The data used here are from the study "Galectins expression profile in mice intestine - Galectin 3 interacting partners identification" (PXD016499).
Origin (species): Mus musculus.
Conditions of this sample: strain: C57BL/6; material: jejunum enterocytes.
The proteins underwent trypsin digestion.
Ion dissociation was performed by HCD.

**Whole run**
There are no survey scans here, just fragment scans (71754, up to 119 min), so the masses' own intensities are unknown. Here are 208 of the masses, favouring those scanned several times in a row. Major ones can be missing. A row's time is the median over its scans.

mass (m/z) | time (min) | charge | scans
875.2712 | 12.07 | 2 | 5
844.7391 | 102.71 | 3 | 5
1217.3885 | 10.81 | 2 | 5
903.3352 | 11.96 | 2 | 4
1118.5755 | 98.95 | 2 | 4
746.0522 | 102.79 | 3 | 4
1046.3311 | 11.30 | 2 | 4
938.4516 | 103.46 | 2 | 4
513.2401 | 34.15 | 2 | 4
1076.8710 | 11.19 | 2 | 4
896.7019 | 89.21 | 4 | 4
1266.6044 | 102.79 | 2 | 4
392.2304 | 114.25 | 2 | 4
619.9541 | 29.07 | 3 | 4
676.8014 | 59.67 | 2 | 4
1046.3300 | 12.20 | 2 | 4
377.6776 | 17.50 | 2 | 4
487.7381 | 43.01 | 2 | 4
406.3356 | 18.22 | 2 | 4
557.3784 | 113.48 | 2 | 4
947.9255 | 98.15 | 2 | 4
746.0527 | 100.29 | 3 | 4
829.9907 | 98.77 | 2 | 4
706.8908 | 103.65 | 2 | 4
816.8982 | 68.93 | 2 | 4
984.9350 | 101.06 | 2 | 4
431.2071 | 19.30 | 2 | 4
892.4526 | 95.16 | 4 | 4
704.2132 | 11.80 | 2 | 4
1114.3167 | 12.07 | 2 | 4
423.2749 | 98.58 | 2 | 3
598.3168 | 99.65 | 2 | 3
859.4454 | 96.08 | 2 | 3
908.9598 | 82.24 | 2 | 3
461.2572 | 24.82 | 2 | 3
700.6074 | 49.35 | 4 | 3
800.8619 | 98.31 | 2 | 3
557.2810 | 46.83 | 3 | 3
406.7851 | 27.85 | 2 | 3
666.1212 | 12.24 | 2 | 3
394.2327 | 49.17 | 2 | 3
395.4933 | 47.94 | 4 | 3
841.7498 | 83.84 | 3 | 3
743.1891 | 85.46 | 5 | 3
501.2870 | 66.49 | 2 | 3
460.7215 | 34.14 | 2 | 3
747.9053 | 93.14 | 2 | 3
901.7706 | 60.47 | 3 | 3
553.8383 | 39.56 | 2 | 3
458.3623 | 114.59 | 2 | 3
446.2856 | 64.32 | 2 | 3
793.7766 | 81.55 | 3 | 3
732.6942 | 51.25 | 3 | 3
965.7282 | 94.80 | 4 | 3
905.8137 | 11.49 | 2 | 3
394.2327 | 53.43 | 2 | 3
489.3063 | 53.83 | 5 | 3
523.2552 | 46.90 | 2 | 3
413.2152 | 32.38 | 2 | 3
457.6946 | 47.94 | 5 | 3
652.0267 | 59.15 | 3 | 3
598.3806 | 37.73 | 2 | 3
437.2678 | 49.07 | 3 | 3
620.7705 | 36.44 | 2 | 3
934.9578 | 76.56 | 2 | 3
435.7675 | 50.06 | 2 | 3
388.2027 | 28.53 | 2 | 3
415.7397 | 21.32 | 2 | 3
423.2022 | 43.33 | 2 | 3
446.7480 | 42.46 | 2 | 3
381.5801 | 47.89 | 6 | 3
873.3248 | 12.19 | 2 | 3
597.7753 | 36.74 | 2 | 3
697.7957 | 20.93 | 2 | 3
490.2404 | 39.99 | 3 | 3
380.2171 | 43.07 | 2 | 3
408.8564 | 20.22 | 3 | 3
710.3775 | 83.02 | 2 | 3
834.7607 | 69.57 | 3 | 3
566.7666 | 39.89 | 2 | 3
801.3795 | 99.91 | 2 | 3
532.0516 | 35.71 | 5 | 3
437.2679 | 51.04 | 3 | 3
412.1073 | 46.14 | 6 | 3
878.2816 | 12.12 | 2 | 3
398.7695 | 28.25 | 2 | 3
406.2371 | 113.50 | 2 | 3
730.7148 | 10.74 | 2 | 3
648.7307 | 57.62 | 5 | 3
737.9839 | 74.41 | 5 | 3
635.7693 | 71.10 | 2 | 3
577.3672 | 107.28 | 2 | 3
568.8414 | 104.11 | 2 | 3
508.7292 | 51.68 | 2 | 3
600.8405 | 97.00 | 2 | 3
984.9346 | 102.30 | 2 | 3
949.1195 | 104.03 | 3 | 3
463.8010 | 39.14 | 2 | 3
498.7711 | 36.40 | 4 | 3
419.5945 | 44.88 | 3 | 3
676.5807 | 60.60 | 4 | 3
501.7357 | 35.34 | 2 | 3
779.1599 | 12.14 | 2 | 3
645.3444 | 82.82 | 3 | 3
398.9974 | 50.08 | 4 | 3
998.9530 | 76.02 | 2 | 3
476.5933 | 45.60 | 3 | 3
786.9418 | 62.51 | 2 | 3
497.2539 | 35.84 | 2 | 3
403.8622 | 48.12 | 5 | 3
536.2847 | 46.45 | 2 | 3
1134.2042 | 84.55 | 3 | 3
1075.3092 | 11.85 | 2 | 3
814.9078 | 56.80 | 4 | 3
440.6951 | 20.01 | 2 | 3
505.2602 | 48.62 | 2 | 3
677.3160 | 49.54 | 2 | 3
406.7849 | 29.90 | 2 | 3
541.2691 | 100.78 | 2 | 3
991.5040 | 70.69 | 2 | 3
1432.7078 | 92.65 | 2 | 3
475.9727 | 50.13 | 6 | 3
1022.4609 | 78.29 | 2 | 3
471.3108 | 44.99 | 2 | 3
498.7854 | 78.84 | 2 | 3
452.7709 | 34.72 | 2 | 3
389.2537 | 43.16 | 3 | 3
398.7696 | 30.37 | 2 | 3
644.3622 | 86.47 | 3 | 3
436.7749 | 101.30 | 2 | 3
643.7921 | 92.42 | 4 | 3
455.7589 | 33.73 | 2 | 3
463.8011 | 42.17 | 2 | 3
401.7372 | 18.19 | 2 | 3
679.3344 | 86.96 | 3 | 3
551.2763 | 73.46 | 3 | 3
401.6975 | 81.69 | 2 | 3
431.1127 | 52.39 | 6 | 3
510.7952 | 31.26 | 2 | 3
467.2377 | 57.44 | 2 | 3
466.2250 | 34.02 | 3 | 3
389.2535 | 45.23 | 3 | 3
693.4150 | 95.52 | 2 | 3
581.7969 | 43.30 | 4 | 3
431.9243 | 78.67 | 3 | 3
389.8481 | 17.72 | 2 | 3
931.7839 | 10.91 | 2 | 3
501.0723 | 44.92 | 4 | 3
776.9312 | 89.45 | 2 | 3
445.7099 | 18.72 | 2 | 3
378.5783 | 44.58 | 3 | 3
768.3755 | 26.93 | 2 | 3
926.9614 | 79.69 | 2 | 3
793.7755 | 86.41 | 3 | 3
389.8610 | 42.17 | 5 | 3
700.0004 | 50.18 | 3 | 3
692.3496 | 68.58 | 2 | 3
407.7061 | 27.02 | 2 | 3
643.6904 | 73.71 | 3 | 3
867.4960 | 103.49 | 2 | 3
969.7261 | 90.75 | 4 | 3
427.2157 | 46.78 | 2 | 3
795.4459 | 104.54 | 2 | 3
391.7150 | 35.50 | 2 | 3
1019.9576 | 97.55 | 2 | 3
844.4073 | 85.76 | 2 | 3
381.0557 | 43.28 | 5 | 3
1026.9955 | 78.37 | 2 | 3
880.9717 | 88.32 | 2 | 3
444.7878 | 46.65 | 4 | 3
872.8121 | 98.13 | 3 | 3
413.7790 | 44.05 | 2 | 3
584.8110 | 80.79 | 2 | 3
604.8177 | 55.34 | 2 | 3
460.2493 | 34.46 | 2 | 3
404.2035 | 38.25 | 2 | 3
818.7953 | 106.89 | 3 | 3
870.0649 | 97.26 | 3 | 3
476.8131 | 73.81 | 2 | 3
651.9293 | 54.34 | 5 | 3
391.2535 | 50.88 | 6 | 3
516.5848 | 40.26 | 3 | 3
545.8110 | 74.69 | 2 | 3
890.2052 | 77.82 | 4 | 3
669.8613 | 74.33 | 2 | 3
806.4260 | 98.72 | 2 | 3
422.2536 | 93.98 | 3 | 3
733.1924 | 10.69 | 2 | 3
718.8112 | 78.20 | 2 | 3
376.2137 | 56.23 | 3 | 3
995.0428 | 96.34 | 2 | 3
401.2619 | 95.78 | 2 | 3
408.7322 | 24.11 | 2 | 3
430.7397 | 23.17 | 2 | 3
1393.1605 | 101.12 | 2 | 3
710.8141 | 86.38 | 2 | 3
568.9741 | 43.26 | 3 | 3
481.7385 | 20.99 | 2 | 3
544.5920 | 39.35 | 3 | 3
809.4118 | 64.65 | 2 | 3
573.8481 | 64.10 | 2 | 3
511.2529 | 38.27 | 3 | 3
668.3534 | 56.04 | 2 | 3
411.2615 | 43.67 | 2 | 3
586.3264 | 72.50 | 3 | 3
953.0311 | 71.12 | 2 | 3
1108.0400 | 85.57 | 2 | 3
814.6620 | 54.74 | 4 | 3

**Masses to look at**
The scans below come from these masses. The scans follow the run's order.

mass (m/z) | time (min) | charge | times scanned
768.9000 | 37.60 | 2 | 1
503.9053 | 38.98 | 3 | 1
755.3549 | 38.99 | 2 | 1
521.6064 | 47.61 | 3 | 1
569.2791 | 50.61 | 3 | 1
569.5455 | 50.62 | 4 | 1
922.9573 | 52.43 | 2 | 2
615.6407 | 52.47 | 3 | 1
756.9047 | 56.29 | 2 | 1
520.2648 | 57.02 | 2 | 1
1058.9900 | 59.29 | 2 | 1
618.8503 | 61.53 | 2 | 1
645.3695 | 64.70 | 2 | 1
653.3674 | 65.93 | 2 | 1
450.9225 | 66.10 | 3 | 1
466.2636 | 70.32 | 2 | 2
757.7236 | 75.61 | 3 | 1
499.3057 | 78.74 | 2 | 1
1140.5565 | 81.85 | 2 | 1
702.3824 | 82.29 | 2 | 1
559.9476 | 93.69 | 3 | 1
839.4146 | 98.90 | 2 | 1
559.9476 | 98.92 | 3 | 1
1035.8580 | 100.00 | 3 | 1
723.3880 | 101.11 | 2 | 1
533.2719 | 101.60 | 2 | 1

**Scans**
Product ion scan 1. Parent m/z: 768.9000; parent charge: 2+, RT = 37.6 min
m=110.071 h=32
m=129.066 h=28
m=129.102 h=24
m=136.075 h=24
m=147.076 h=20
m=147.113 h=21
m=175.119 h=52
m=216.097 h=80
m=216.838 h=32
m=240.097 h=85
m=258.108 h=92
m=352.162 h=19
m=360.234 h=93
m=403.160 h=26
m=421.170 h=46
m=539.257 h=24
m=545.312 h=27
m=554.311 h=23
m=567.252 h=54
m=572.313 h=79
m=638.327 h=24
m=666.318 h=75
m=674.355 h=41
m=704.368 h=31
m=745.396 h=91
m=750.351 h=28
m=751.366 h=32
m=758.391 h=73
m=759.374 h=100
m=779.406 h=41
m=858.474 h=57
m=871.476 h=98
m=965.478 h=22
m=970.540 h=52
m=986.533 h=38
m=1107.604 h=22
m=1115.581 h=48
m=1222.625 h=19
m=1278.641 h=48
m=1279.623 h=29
Assignments: 175.119 = y1 +R | 360.234 = y3 +GK | 572.313 = y5 +PD | 758.391 = y6 +W | 871.476 = y7 +I | 970.540 = y8 +V | 1107.604 = y9 +H | 554.311 = y9++ | 1222.625 = y10 +D | 216.097 = b2 +SQ | 567.252 = b5 +VDH | 666.318 = b6 +V | 779.406 = b7 +I | 965.478 = b8 +W | 539.257 = a5 | 638.327 = a6 | 352.162 = internal VDH | 110.071 = imm(H)
Assignment: SQVDHVIWPDGKR, probability 99%

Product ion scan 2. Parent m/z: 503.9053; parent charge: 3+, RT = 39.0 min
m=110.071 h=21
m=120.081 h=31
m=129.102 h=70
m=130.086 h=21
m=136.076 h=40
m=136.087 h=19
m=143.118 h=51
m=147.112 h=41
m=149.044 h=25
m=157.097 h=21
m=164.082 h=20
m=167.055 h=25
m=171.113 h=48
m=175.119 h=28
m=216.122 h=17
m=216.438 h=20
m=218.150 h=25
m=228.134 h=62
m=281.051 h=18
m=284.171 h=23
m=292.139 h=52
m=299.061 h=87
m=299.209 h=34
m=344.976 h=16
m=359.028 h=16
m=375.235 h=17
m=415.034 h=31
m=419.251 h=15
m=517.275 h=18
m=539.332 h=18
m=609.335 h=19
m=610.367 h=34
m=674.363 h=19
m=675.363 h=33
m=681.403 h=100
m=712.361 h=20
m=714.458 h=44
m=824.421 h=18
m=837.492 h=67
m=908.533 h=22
Assignments: 175.119 = y1 +R | 375.235 = y3 +VT | 110.071 = imm(H) | 136.076 = imm(Y)
Assignment: HTDTEMTGYVVTR, probability 60%

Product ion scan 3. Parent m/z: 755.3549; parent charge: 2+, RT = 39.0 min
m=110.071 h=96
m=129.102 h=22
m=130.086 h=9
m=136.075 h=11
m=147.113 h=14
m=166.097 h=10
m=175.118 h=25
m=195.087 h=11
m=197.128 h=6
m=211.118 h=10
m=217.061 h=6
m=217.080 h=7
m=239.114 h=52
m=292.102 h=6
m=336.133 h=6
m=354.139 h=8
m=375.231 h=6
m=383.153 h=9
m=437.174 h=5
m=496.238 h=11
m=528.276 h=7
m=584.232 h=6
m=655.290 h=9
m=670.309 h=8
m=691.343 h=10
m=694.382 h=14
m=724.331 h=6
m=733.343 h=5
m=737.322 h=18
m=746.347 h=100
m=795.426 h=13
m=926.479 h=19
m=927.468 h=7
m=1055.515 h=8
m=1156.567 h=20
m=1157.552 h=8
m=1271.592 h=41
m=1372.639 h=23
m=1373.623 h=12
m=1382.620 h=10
Assignments: 175.118 = y1 +R | 375.231 = y3 +VT | 694.382 = y6 +GYV | 795.426 = y7 +T | 926.479 = y8 +M | 1055.515 = y9 +E | 1156.567 = y10 +T | 1271.592 = y11 +D | 1372.639 = y12 +T | 239.114 = b2 +HT | 354.139 = b3 +D | 584.232 = b5 +TE | 437.174 = b8++ +MTG | 336.133 = b3-H2O | 211.118 = a2 | 746.347 = parent-H2O++ | 217.080 = internal TD | 110.071 = imm(H) | 136.075 = imm(Y)
Assignment: HTDTEMTGYVVTR, probability 99%

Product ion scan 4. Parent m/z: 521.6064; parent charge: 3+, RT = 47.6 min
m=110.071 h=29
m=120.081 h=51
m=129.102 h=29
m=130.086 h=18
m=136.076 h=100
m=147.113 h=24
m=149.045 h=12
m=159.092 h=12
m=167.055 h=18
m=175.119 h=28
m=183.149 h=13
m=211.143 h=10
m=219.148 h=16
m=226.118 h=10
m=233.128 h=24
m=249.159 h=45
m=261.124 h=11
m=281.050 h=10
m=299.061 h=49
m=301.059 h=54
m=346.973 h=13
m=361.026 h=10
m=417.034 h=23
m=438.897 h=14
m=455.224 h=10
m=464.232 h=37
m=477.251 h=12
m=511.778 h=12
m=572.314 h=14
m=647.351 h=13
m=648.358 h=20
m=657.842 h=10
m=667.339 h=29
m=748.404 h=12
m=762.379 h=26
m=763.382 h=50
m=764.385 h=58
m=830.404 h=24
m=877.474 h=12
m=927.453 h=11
Assignments: 147.113 = y1 +K | 572.314 = b10++ | 129.102 = y1-H2O | 130.086 = y1-NH3
Assignment: LDELSAKRETSGEK, probability 25%; alternatively (+26)-SQVDHVIWPDGKR, probability 10%
Different peptides fit this precursor.

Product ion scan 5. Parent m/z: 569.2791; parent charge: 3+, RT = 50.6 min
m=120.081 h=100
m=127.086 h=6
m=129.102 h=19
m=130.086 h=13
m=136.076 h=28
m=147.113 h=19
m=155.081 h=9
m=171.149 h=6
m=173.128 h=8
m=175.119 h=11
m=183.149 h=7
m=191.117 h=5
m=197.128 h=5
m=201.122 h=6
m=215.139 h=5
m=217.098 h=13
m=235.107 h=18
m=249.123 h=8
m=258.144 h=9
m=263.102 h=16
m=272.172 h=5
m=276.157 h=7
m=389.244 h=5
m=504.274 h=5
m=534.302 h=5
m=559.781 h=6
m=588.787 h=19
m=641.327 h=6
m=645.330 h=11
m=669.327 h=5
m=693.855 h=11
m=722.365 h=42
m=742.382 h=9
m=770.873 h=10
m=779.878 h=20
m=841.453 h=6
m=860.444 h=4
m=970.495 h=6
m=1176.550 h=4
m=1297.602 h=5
Assignments: 147.113 = y1 +K | 276.157 = y2 +E | 588.787 = y10++ | 645.330 = y11++ +I | 693.855 = y12++ +P | 722.365 = y13++ +G | 779.878 = y14++ +D | 263.102 = b2 +FD | 129.102 = y1-H2O | 130.086 = y1-NH3 | 258.144 = y2-H2O | 770.873 = y14-H2O++ | 235.107 = a2 | 127.086 = internal GP-CO | 155.081 = internal GP | 173.128 = internal IS-CO | 201.122 = internal IS | 120.081 = imm(F)
Assignment: FDGPISDRPMSNLEK, probability 99%
Looks chimeric with: VVHAKGAGAFGYFEVTHDITR, charge 4, m/z 569.55; its peaks: 175.119 = y1 | 504.274 = y4 | 742.382 = y6 | 841.453 = y7 | 970.495 = y8

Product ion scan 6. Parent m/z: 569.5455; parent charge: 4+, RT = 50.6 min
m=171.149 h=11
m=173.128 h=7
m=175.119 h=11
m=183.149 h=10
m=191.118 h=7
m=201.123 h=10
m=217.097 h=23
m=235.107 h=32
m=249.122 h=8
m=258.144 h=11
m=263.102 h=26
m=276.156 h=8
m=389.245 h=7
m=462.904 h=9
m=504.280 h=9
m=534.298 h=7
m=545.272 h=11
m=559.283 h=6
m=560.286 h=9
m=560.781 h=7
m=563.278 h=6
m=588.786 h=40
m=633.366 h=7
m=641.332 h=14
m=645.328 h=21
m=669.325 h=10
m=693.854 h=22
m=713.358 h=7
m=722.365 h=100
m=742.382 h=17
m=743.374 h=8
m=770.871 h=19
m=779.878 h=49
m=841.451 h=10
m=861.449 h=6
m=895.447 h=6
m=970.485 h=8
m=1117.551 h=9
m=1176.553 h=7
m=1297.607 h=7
Assignments: 175.119 = y1 +R | 389.245 = y3 +IT | 504.280 = y4 +D | 641.332 = y5 +H | 742.382 = y6 +T | 841.451 = y7 +V | 970.485 = y8 +E | 1117.551 = y9 +F | 559.283 = y9++ | 669.325 = y11++ +GY | 171.149 = a2
Assignment: VVHAKGAGAFGYFEVTHDITR, probability 90%

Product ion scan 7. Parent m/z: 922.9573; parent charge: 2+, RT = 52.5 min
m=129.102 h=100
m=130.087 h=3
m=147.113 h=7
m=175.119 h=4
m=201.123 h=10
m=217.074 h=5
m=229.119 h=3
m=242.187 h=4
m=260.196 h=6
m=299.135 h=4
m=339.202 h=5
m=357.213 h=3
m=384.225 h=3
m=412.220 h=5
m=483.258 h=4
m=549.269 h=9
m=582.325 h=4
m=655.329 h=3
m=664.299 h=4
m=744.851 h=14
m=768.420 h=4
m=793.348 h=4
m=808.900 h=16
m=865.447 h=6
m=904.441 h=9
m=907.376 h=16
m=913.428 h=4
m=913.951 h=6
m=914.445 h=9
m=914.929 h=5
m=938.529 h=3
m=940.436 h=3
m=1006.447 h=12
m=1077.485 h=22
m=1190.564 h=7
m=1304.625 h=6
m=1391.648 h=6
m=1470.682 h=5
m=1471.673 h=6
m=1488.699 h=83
Assignments: 147.113 = y1 +K | 260.196 = y2 +L | 549.269 = y4 +C(cam)E | 664.299 = y5 +D | 793.348 = y6 +E | 907.376 = y7 +N | 1006.447 = y8 +V | 1077.485 = y9 +A | 1190.564 = y10 +L | 1304.625 = y11 +N | 1391.648 = y12 +S | 1488.699 = y13 +P | 744.851 = y13++ | 808.900 = y14++ +K | 865.447 = y15++ +L | 229.119 = b2 +DL | 357.213 = b3 +K | 768.420 = b7 | 938.529 = b9 +AV | 129.102 = y1-H2O | 130.087 = y1-NH3 | 242.187 = y2-H2O | 1470.682 = y13-H2O | 1471.673 = y13-NH3 | 339.202 = b3-H2O | 201.123 = a2 | 913.951 = parent-H2O++ | 914.445 = parent-NH3++ | 299.135 = internal PSN | 412.220 = internal PSNL | 483.258 = internal PSNLA | 582.325 = internal PSNLAV
Assignment: DLKPSNLAVNEDC(cam)ELK, probability 99%

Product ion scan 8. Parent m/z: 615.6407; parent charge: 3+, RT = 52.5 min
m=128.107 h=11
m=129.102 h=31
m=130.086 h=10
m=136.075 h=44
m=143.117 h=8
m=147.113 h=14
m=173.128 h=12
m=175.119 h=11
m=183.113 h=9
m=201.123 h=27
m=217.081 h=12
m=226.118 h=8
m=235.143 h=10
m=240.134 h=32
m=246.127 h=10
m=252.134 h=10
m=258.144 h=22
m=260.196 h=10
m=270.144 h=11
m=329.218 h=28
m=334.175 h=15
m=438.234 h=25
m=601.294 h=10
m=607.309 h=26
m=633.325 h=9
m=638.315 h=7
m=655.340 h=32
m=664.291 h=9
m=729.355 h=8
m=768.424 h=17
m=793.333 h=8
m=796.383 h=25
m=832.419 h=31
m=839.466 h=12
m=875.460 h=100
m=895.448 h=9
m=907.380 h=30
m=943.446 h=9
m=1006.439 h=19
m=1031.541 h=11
Same neutral mass as scan 7, at another charge and at about the same time. The peaks in common include scan 7's b7, y1, y2, y5, y6 and y7.
Assignments: 147.113 = y1 +K | 260.196 = y2 +L | 664.291 = y5 +DC(cam)E | 793.333 = y6 +E | 907.380 = y7 +N | 655.340 = b6 | 768.424 = b7 +L | 839.466 = b8 +A | 129.102 = y1-H2O | 130.086 = y1-NH3 | 638.315 = b6-NH3 | 201.123 = a2 | 329.218 = a3
Assignment: DLKPSNLAVNEDC(cam)ELK, probability 99%

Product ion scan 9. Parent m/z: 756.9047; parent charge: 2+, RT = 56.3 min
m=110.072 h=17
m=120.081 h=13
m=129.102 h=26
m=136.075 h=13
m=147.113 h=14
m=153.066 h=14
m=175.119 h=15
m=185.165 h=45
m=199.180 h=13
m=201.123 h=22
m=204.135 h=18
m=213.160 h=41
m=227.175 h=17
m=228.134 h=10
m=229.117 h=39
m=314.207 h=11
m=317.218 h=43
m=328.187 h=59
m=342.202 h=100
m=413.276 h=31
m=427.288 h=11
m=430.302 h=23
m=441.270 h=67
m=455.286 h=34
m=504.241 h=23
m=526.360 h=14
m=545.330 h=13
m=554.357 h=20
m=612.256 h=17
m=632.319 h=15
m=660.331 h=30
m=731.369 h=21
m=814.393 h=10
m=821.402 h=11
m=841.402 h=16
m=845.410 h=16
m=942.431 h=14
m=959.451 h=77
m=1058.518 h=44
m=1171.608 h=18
Assignments: 147.113 = y1 +K | 504.241 = y4 +NNE | 660.331 = y6 +GV | 731.369 = y7 +A | 845.410 = y8 +N | 959.451 = y9 +N | 1058.518 = y10 +V | 1171.608 = y11 +L | 229.117 = b2 +LD | 342.202 = b3 +I | 455.286 = b4 +L | 554.357 = b5 +V | 129.102 = y1-H2O | 942.431 = y9-NH3 | 201.123 = a2 | 314.207 = a3 | 427.288 = a4 | 526.360 = a5 | 185.165 = internal LV-CO | 199.180 = internal IL-CO | 213.160 = internal LV | 227.175 = internal IL | 228.134 = internal AGV | 441.270 = internal DILV
Assignment: LDILVNNAGVNNEK, probability 99%

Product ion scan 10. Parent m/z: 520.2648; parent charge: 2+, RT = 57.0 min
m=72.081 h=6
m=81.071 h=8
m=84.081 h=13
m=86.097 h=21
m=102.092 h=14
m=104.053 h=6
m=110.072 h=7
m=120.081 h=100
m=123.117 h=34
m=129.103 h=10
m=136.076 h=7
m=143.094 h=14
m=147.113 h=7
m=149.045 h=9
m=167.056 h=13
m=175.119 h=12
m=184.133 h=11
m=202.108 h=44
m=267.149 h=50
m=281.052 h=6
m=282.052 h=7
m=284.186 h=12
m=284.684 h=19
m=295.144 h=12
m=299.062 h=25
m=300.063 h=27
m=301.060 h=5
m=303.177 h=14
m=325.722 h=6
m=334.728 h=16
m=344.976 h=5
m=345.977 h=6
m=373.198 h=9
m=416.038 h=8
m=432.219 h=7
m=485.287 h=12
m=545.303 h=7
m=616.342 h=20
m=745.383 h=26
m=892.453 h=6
Assignments: 175.119 = y1 +R | 303.177 = y2 +Q | 432.219 = y3 +E | 545.303 = y4 +L | 616.342 = y5 +A | 745.383 = y6 +E | 373.198 = y6++ | 892.453 = y7 +F | 295.144 = b2 +FF | 267.149 = a2 | 86.097 = imm(L/I) | 120.081 = imm(F)
Assignment: FFEALEQR, probability 99%

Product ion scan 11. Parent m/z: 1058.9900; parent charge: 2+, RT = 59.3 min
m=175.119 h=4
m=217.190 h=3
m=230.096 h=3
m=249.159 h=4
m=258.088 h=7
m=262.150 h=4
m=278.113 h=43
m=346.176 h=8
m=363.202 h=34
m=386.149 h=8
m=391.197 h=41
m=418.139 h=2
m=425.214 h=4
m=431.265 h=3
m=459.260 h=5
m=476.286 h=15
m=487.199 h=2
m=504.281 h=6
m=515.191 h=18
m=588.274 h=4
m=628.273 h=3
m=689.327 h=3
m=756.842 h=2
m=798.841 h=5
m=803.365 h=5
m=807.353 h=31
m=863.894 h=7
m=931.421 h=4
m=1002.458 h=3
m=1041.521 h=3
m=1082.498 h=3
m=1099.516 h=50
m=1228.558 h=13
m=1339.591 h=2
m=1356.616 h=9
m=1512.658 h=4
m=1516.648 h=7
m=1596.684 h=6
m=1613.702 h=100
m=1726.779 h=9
Assignments: 175.119 = y1 +R | 262.150 = y2 +S | 425.214 = y3 +Y | 588.274 = y4 +Y | 689.327 = y5 +T | 803.365 = y6 +N | 931.421 = y7 +Q | 1002.458 = y8 +A | 1099.516 = y9 +P | 1228.558 = y10 +E | 1356.616 = y11 +Q | 1516.648 = y12 +C(cam) | 1613.702 = y13 +P | 807.353 = y13++ | 1726.779 = y14 +L | 863.894 = y14++ | 278.113 = b3 +GGY | 391.197 = b4 +I | 504.281 = b5 +L | 1082.498 = y9-NH3 | 1339.591 = y11-NH3 | 1596.684 = y13-NH3 | 798.841 = y13-NH3++ | 363.202 = a4 | 476.286 = a5 | 230.096 = internal PC(cam)-CO | 258.088 = internal PC(cam) | 386.149 = internal PC(cam)Q | 418.139 = internal C(cam)QE | 515.191 = internal PC(cam)QE
Assignment: GGYILPC(cam)QEPAQNTYYSR, probability 99%

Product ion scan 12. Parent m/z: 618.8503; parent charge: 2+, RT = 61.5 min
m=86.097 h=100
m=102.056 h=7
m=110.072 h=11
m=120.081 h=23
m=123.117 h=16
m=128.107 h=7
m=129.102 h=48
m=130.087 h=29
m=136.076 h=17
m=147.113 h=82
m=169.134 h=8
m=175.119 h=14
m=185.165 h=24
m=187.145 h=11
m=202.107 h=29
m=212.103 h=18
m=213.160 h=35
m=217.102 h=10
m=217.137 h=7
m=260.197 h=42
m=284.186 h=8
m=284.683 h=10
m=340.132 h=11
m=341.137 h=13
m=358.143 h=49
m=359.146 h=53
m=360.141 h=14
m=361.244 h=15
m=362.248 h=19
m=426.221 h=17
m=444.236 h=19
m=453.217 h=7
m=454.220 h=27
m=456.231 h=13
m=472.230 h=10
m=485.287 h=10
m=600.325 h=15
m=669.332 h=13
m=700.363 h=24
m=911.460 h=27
Assignments: 175.119 = y1 +R | 700.363 = y6 | 911.460 = y8 +PN | 456.231 = y8++ | 213.160 = b2 +LV | 185.165 = a2 | 86.097 = imm(L/I) | 102.056 = imm(E)
Assignment: LVLPNPGLEER, probability 90%

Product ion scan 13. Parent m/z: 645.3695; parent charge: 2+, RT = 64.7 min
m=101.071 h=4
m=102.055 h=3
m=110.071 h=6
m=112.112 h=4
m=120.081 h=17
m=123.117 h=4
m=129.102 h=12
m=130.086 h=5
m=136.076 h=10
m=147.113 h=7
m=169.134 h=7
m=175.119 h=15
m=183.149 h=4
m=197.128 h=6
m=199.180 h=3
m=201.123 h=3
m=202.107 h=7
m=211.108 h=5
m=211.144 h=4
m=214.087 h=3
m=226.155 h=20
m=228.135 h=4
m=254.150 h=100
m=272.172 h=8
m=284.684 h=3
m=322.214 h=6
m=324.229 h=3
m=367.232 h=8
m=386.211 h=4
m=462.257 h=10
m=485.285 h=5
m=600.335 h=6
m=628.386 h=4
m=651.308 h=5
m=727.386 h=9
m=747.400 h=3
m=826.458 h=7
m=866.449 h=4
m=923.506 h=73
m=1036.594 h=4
Assignments: 175.119 = y1 +R | 272.172 = y2 +P | 386.211 = y3 +N | 485.285 = y4 +V | 727.386 = y6 +NQ | 826.458 = y7 +V | 923.506 = y8 +P | 462.257 = y8++ | 1036.594 = y9 +I | 254.150 = b2 +(+26)-LN | 367.232 = b3 +I | 112.112 = a1 | 226.155 = a2 | 169.134 = internal PV-CO | 183.149 = internal IP-CO | 197.128 = internal PV | 211.144 = internal IP | 228.135 = internal NI | 101.071 = imm(Q)
Assignment: (+26)-LNIPVNQVNPR, probability 85%

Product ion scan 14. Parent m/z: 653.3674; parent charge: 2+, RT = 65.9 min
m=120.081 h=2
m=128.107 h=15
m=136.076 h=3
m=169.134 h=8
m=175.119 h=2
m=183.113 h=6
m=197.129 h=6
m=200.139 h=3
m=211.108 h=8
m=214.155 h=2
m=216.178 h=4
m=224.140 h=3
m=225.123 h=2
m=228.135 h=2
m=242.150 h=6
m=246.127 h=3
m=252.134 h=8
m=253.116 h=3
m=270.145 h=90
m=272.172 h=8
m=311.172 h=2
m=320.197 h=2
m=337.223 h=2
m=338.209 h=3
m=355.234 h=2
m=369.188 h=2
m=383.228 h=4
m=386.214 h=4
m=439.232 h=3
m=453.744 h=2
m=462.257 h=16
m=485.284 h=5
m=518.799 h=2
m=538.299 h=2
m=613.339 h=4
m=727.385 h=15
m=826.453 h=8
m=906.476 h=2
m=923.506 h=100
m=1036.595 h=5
Against scan 13, this peptide measures about 16.00 Da heavier. The peaks in common include scan 13's y2, y3, y4, y6, y7, y8, y8++ and y9. Moved by the same mass: scan 13's b2 to 270.145, b3 to 383.228.
Assignments: 175.119 = y1 +R | 272.172 = y2 +P | 386.214 = y3 +N | 485.284 = y4 +V | 613.339 = y5 +Q | 727.385 = y6 +N | 826.453 = y7 +V | 923.506 = y8 +P | 462.257 = y8++ | 1036.595 = y9 +I | 518.799 = y9++ | 270.145 = b2 +(ac)-LN | 383.228 = b3 +I | 369.188 = y3-NH3 | 906.476 = y8-NH3 | 453.744 = y8-NH3++ | 252.134 = b2-H2O | 253.116 = b2-NH3 | 128.107 = a1 | 242.150 = a2 | 355.234 = a3 | 169.134 = internal PV-CO | 197.129 = internal PV | 200.139 = internal NI-CO | 228.135 = internal NI | 311.172 = internal PVN | 439.232 = internal PVNQ | 538.299 = internal PVNQV
Assignment: (ac)-LNIPVNQVNPR, probability 80%

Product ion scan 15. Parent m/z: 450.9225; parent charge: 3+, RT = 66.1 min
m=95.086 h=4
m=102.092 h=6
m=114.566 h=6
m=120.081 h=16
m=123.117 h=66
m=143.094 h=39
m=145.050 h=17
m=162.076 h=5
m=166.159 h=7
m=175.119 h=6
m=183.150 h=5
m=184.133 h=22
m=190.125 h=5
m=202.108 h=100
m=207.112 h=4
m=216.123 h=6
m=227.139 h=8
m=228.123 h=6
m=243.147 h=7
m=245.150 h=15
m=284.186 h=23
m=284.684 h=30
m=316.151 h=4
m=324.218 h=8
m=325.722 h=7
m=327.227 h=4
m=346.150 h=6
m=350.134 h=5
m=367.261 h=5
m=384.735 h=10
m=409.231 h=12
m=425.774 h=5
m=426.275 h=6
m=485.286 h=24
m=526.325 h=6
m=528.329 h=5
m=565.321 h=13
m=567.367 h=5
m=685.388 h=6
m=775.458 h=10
Assignments: 175.119 = y1 +R | 409.231 = y3 +PH | 565.321 = y5 +GV | 775.458 = y7 +PI | 350.134 = b3 +FSD | 207.112 = a2 | 120.081 = imm(F)
Assignment: FSDLIPIGVPHR, probability 90%

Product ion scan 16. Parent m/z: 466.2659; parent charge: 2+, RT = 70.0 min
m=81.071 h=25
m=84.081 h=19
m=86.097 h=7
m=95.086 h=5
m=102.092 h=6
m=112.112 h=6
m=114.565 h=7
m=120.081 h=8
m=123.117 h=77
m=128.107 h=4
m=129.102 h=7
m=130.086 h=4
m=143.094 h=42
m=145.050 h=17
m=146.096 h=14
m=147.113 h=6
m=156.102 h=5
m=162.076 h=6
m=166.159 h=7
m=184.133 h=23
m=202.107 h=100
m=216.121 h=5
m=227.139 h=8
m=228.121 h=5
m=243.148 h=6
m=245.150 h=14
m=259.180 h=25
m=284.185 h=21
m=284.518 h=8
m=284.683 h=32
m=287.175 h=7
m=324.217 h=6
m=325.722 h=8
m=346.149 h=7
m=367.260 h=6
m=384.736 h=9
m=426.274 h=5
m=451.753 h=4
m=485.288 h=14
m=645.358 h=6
Assignments: -
Assignment: unassigned

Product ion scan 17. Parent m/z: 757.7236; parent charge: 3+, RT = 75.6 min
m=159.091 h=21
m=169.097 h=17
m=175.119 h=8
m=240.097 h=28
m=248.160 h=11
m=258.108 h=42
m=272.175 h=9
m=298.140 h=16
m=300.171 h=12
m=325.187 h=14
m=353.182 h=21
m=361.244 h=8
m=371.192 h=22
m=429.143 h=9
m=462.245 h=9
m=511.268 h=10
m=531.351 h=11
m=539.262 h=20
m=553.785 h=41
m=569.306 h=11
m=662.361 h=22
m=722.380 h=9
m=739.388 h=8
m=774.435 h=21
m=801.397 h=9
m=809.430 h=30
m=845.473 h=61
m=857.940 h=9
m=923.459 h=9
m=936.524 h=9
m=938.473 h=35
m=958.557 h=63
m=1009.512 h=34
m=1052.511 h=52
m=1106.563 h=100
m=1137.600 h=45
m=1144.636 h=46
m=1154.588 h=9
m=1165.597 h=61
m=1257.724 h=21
Assignments: 175.119 = y1 +R | 462.245 = y3 +WT | 662.361 = y5 +SI | 809.430 = y6 +F | 938.473 = y7 +E | 1009.512 = y8 +A | 1106.563 = y9 +P | 553.785 = y9++ | 1052.511 = b12 | 1165.597 = b13 +I | 1137.600 = a13 | 169.097 = internal PA | 272.175 = internal IW-CO | 298.140 = internal PAE | 300.171 = internal IW | 325.187 = internal GPGL | 159.091 = imm(W)
Assignment: AGGPGLERGEAGIPAEFSIWTR, probability 90%
Looks chimeric with: EQLWLANEGLITK, charge 2, m/z 757.92; its peaks: 248.160 = y2 | 258.108 = b2 | 361.244 = y3 | 371.192 = b3 | 531.351 = y5 | 774.435 = y7 | 845.473 = y8 | 958.557 = y9 | 1144.636 = y10 | 1154.588 = b10 | 1257.724 = y11

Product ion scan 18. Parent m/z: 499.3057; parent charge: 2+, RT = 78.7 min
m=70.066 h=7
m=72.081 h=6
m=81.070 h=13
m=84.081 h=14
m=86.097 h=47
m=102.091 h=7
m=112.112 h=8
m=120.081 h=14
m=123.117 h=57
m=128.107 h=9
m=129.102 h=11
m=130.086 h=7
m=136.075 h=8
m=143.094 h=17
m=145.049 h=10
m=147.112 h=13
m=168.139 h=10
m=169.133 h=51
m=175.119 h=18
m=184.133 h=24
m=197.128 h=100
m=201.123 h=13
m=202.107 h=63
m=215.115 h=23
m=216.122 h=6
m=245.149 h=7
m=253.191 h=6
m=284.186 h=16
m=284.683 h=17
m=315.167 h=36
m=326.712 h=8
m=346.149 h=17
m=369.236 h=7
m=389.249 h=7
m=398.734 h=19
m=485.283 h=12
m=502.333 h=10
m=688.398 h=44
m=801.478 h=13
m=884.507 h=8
Assignments: 175.119 = y1 +R | 389.249 = y3 +IT | 502.333 = y4 +L | 688.398 = y6 +GE | 801.478 = y7 +I | 197.128 = b2 +(+26)-IG | 112.112 = a1 | 169.133 = a2 | 86.097 = imm(L/I)
Assignment: (+26)-IGIGELITR, probability 75%

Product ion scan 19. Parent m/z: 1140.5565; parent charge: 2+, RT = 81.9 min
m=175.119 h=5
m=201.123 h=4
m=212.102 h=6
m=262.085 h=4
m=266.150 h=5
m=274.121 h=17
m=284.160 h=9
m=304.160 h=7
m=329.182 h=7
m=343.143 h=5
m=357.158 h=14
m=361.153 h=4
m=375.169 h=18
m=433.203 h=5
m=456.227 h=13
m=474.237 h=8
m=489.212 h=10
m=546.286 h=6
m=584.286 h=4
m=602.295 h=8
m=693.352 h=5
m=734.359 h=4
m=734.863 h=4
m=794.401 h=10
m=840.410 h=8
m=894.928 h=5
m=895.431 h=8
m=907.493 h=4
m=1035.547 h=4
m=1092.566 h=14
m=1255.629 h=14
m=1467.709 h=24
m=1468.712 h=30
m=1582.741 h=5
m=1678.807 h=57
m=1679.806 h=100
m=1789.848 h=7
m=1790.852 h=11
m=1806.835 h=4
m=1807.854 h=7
Assignments: 175.119 = y1 +R | 304.160 = y2 +E | 433.203 = y3 +E | 546.286 = y4 +L | 693.352 = y5 +F | 794.401 = y6 +T | 907.493 = y7 +I | 1035.547 = y9 +GA | 1092.566 = y10 +G | 1255.629 = y11 +Y | 1467.709 = y13 +PD | 734.359 = y13++ | 1678.807 = y15 +PN | 274.121 = b2 +IC(cam) | 375.169 = b3 +T | 474.237 = b4 +V | 602.295 = b5 +Q | 1789.848 = y16-NH3 | 894.928 = y16-H2O++ | 357.158 = b3-H2O | 456.227 = b4-H2O | 584.286 = b5-H2O | 201.123 = internal TV | 212.102 = internal PN | 262.085 = internal C(cam)T | 329.182 = internal TVQ | 343.143 = internal C(cam)TV-H2O | 361.153 = internal C(cam)TV | 489.212 = internal C(cam)TVQ | 734.863 = y13++ M+1 | 895.431 = y16-H2O++ M+1 | 1468.712 = y13 M+1 | 1679.806 = y15 M+1 | 1790.852 = y16-NH3 M+1
Assignment: IC(cam)TVQPNPDYGGAITFLEER, probability 99%

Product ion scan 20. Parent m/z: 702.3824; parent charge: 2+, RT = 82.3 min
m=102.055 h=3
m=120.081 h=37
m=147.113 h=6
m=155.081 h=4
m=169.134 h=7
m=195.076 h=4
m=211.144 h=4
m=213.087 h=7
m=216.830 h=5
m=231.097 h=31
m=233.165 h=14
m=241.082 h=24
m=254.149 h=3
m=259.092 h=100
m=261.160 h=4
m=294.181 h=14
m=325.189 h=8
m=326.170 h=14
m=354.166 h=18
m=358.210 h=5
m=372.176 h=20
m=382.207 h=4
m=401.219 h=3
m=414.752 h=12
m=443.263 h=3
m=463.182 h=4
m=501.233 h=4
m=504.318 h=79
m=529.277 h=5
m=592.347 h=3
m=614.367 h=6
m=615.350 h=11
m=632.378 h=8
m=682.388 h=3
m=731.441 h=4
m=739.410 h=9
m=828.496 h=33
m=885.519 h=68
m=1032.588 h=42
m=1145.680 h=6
Assignments: 147.113 = y1 +K | 294.181 = y2 +F | 504.318 = y4 +PL | 632.378 = y5 +Q | 731.441 = y6 +V | 828.496 = y7 +P | 414.752 = y7++ | 885.519 = y8 +G | 443.263 = y8++ | 1032.588 = y9 +F | 1145.680 = y10 +I | 259.092 = b2 +EE | 372.176 = b3 +I | 615.350 = y5-NH3 | 241.082 = b2-H2O | 354.166 = b3-H2O | 501.233 = b4-H2O | 102.055 = a1 | 231.097 = a2 | 155.081 = internal GP | 211.144 = internal PL | 233.165 = internal IF-CO | 254.149 = internal GPV | 261.160 = internal IF | 325.189 = internal PVQ | 358.210 = internal PLF | 382.207 = internal GPVQ | 401.219 = internal FGPV | 682.388 = internal PVQPLF | 120.081 = imm(F)
Assignment: EEIFGPVQPLFK, probability 99%

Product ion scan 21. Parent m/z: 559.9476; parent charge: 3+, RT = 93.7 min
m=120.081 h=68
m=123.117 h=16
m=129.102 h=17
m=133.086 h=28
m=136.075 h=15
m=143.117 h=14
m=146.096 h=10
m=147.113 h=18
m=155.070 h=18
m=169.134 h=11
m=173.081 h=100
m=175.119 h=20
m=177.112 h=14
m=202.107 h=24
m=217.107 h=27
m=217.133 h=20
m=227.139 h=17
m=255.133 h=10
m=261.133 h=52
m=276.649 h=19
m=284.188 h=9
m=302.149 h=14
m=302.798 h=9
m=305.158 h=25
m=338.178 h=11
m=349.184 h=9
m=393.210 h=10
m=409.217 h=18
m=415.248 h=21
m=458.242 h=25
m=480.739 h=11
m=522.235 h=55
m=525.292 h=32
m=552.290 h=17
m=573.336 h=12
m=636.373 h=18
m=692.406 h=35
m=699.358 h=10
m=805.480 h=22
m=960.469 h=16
Assignments: 147.113 = y1 +K | 522.235 = y4 +PMM(ox) | 302.149 = b3 +(+26)-FAG | 552.290 = b5 +LH | 276.649 = b5++ | 699.358 = b6 +F | 960.469 = b8 +FN | 480.739 = b8++ | 129.102 = y1-H2O | 458.242 = y4-CH4SO | 146.096 = a1 | 217.133 = a2 | 120.081 = imm(F)
Assignment: (+26)-FAGLHFFNPVPMM(ox)K, probability 20%; alternatively (+26)-FAGLHFFNPVPM(ox)MK, probability 20%
The peaks do not settle the modification site.

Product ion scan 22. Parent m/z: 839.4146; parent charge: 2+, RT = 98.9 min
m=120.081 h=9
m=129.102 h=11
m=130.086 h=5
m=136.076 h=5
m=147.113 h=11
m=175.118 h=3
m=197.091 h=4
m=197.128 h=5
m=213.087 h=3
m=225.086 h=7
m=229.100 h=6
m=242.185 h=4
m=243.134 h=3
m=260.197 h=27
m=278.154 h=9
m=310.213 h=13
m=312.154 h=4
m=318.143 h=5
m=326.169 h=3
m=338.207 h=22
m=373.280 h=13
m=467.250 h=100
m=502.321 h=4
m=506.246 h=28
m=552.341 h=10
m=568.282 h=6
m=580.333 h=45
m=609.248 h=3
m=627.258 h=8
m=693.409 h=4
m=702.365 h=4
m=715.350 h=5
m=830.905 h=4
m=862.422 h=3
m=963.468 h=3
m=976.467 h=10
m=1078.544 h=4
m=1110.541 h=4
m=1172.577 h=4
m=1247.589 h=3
Assignments: 147.113 = y1 +K | 278.154 = y2 +M | 506.246 = y4 +PM | 702.365 = y6 +PV | 963.468 = y8 +FN | 1110.541 = y9 +F | 1247.589 = y10 +H | 318.143 = b3 +(ac)-FAG | 568.282 = b5 +LH | 715.350 = b6 +F | 862.422 = b7 +F | 976.467 = b8 +N | 1172.577 = b10 +PV | 129.102 = y1-H2O | 130.086 = y1-NH3 | 830.905 = parent-NH3++ | 120.081 = imm(F)
Assignment: (ac)-FAGLHFFNPVPMMK, probability 85%

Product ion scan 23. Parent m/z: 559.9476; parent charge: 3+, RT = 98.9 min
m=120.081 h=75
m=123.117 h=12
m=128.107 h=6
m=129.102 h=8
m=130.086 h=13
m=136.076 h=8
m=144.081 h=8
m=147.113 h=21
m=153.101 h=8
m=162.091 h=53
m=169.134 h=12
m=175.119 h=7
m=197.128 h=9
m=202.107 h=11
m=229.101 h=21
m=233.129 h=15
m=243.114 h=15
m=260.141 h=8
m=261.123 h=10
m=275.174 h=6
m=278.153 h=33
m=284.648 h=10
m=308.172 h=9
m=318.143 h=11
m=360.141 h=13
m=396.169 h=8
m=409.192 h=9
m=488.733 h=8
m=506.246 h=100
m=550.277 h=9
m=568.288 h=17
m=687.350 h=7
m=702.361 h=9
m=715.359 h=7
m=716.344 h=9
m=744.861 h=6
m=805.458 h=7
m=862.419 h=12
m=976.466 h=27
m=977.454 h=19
Same neutral mass as scan 22, at another charge and at about the same time. The peaks in common include that scan's b5, b6, b7, b8, y1, y2, y4 and y6.
Assignments: 147.113 = y1 +K | 278.153 = y2 +M | 409.192 = y3 +M | 506.246 = y4 +P | 702.361 = y6 +PV | 261.123 = b2 +(ac)-FA | 318.143 = b3 +G | 568.288 = b5 +LH | 284.648 = b5++ | 715.359 = b6 +F | 862.419 = b7 +F | 976.466 = b8 +N | 488.733 = b8++ | 129.102 = y1-H2O | 130.086 = y1-NH3 | 260.141 = y2-H2O | 243.114 = b2-H2O | 550.277 = b5-H2O | 162.091 = a1 | 233.129 = a2 | 169.134 = internal PV-CO | 197.128 = internal PV | 229.101 = internal PM | 308.172 = internal GLH | 360.141 = internal PMM | 120.081 = imm(F)
Assignment: (ac)-FAGLHFFNPVPMMK, probability 85%

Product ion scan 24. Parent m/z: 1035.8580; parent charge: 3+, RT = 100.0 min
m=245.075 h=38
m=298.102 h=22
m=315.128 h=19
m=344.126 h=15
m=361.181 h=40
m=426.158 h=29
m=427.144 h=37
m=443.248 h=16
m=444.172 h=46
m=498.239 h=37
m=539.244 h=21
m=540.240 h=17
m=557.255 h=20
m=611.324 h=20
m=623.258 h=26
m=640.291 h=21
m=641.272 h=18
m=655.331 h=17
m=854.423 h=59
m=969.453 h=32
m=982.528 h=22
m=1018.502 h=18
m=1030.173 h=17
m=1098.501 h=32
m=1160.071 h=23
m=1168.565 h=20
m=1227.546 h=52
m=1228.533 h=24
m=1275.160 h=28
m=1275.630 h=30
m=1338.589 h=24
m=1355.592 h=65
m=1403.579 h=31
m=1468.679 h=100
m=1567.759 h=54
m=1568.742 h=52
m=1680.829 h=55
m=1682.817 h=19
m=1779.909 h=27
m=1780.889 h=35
Assignments: 361.181 = y3 +GER | 498.239 = y4 +H | 611.324 = y5 +L | 854.423 = y7 +GW | 969.453 = y8 +D | 1098.501 = y9 +E | 1227.546 = y10 +E | 1355.592 = y11 +Q | 1468.679 = y12 +L | 1567.759 = y13 +V | 1680.829 = y14 +L | 1779.909 = y15 +V | 1275.160 = y22++ | 315.128 = b3 +QAD | 444.172 = b4 +E | 557.255 = b5 +I | 298.102 = b3-NH3 | 426.158 = b4-H2O | 427.144 = b4-NH3 | 539.244 = b5-H2O | 640.291 = b6-H2O | 641.272 = b6-NH3 | 1030.173 = parent-NH3+++ | 245.075 = internal DE
Assignment: QADEITLQQADIVLVLQEEDGWLHGER, probability 99%

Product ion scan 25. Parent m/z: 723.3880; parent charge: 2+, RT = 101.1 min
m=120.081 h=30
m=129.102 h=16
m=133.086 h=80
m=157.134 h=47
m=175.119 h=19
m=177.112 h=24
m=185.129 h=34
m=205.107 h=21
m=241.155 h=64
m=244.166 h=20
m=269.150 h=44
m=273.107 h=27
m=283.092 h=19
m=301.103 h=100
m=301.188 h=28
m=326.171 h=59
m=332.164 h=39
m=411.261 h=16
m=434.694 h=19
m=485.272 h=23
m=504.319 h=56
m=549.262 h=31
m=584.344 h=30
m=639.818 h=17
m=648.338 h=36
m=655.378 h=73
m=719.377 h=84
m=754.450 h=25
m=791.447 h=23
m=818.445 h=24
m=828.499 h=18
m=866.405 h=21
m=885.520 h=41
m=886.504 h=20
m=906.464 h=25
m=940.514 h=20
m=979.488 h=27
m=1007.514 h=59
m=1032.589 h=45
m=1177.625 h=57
Assignments: 504.319 = y4 | 828.499 = y7 +PVQ | 885.520 = y8 +G | 1032.589 = y9 +F | 301.103 = b2 +(ac)-EE | 129.102 = y1-H2O | 283.092 = b2-H2O | 273.107 = a2 | 120.081 = imm(F)
Assignment: (ac)-EEIFGPVQPLFK, probability 35%

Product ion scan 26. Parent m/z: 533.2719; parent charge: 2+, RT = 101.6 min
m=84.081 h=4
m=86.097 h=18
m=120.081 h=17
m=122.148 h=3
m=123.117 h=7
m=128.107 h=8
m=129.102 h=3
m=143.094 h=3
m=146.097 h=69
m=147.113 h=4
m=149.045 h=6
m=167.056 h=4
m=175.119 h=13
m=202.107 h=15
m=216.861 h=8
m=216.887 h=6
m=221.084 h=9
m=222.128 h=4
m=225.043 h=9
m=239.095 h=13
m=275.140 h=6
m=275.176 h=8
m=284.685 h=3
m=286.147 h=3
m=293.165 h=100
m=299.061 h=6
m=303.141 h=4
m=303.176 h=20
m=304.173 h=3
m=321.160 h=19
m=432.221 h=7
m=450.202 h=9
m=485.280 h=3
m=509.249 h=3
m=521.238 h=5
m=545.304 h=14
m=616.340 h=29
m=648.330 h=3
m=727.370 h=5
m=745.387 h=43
Compared with scan 10, this peptide measures about 26.01 Da heavier. Shared peaks include scan 10's y1, y2, y3, y4, y5 and y6. Shifted by that mass: scan 10's b2 to 321.160.
Assignments: 175.119 = y1 +R | 303.176 = y2 +Q | 432.221 = y3 +E | 545.304 = y4 +L | 616.340 = y5 +A | 745.387 = y6 +E | 321.160 = b2 +(+26)-FF | 450.202 = b3 +E | 521.238 = b4 +A | 286.147 = y2-NH3 | 727.370 = y6-H2O | 146.097 = a1 | 293.165 = a2 | 86.097 = imm(L/I) | 120.081 = imm(F)
Assignment: (+26)-FFEALEQR, probability 80%

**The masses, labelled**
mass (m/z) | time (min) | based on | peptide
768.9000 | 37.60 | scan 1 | SQVDHVIWPDGKR
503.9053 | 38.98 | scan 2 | HTDTEMTGYVVTR (uncertain)
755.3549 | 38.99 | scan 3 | HTDTEMTGYVVTR
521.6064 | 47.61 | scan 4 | LDELSAKRETSGEK (only a guess)
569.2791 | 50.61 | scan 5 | FDGPISDRPMSNLEK
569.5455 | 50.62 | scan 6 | VVHAKGAGAFGYFEVTHDITR
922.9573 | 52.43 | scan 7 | DLKPSNLAVNEDC(cam)ELK
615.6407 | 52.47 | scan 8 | DLKPSNLAVNEDC(cam)ELK
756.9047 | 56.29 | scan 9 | LDILVNNAGVNNEK
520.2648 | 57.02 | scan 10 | FFEALEQR
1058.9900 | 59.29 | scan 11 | GGYILPC(cam)QEPAQNTYYSR
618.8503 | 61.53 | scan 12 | LVLPNPGLEER
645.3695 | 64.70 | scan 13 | (+26)-LNIPVNQVNPR
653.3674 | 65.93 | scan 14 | (ac)-LNIPVNQVNPR (uncertain)
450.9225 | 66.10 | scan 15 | FSDLIPIGVPHR
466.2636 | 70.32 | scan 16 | unknown
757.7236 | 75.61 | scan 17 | AGGPGLERGEAGIPAEFSIWTR
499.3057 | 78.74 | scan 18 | (+26)-IGIGELITR (uncertain)
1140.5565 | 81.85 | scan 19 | IC(cam)TVQPNPDYGGAITFLEER
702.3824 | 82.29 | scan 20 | EEIFGPVQPLFK
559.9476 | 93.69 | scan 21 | (+26)-FAGLHFFNPVPMM(ox)K (only a guess)
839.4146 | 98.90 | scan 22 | (ac)-FAGLHFFNPVPMMK
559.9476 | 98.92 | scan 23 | (ac)-FAGLHFFNPVPMMK
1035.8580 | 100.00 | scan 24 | QADEITLQQADIVLVLQEEDGWLHGER
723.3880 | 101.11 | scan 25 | (ac)-EEIFGPVQPLFK (only a guess)
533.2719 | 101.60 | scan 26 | (+26)-FFEALEQR (uncertain)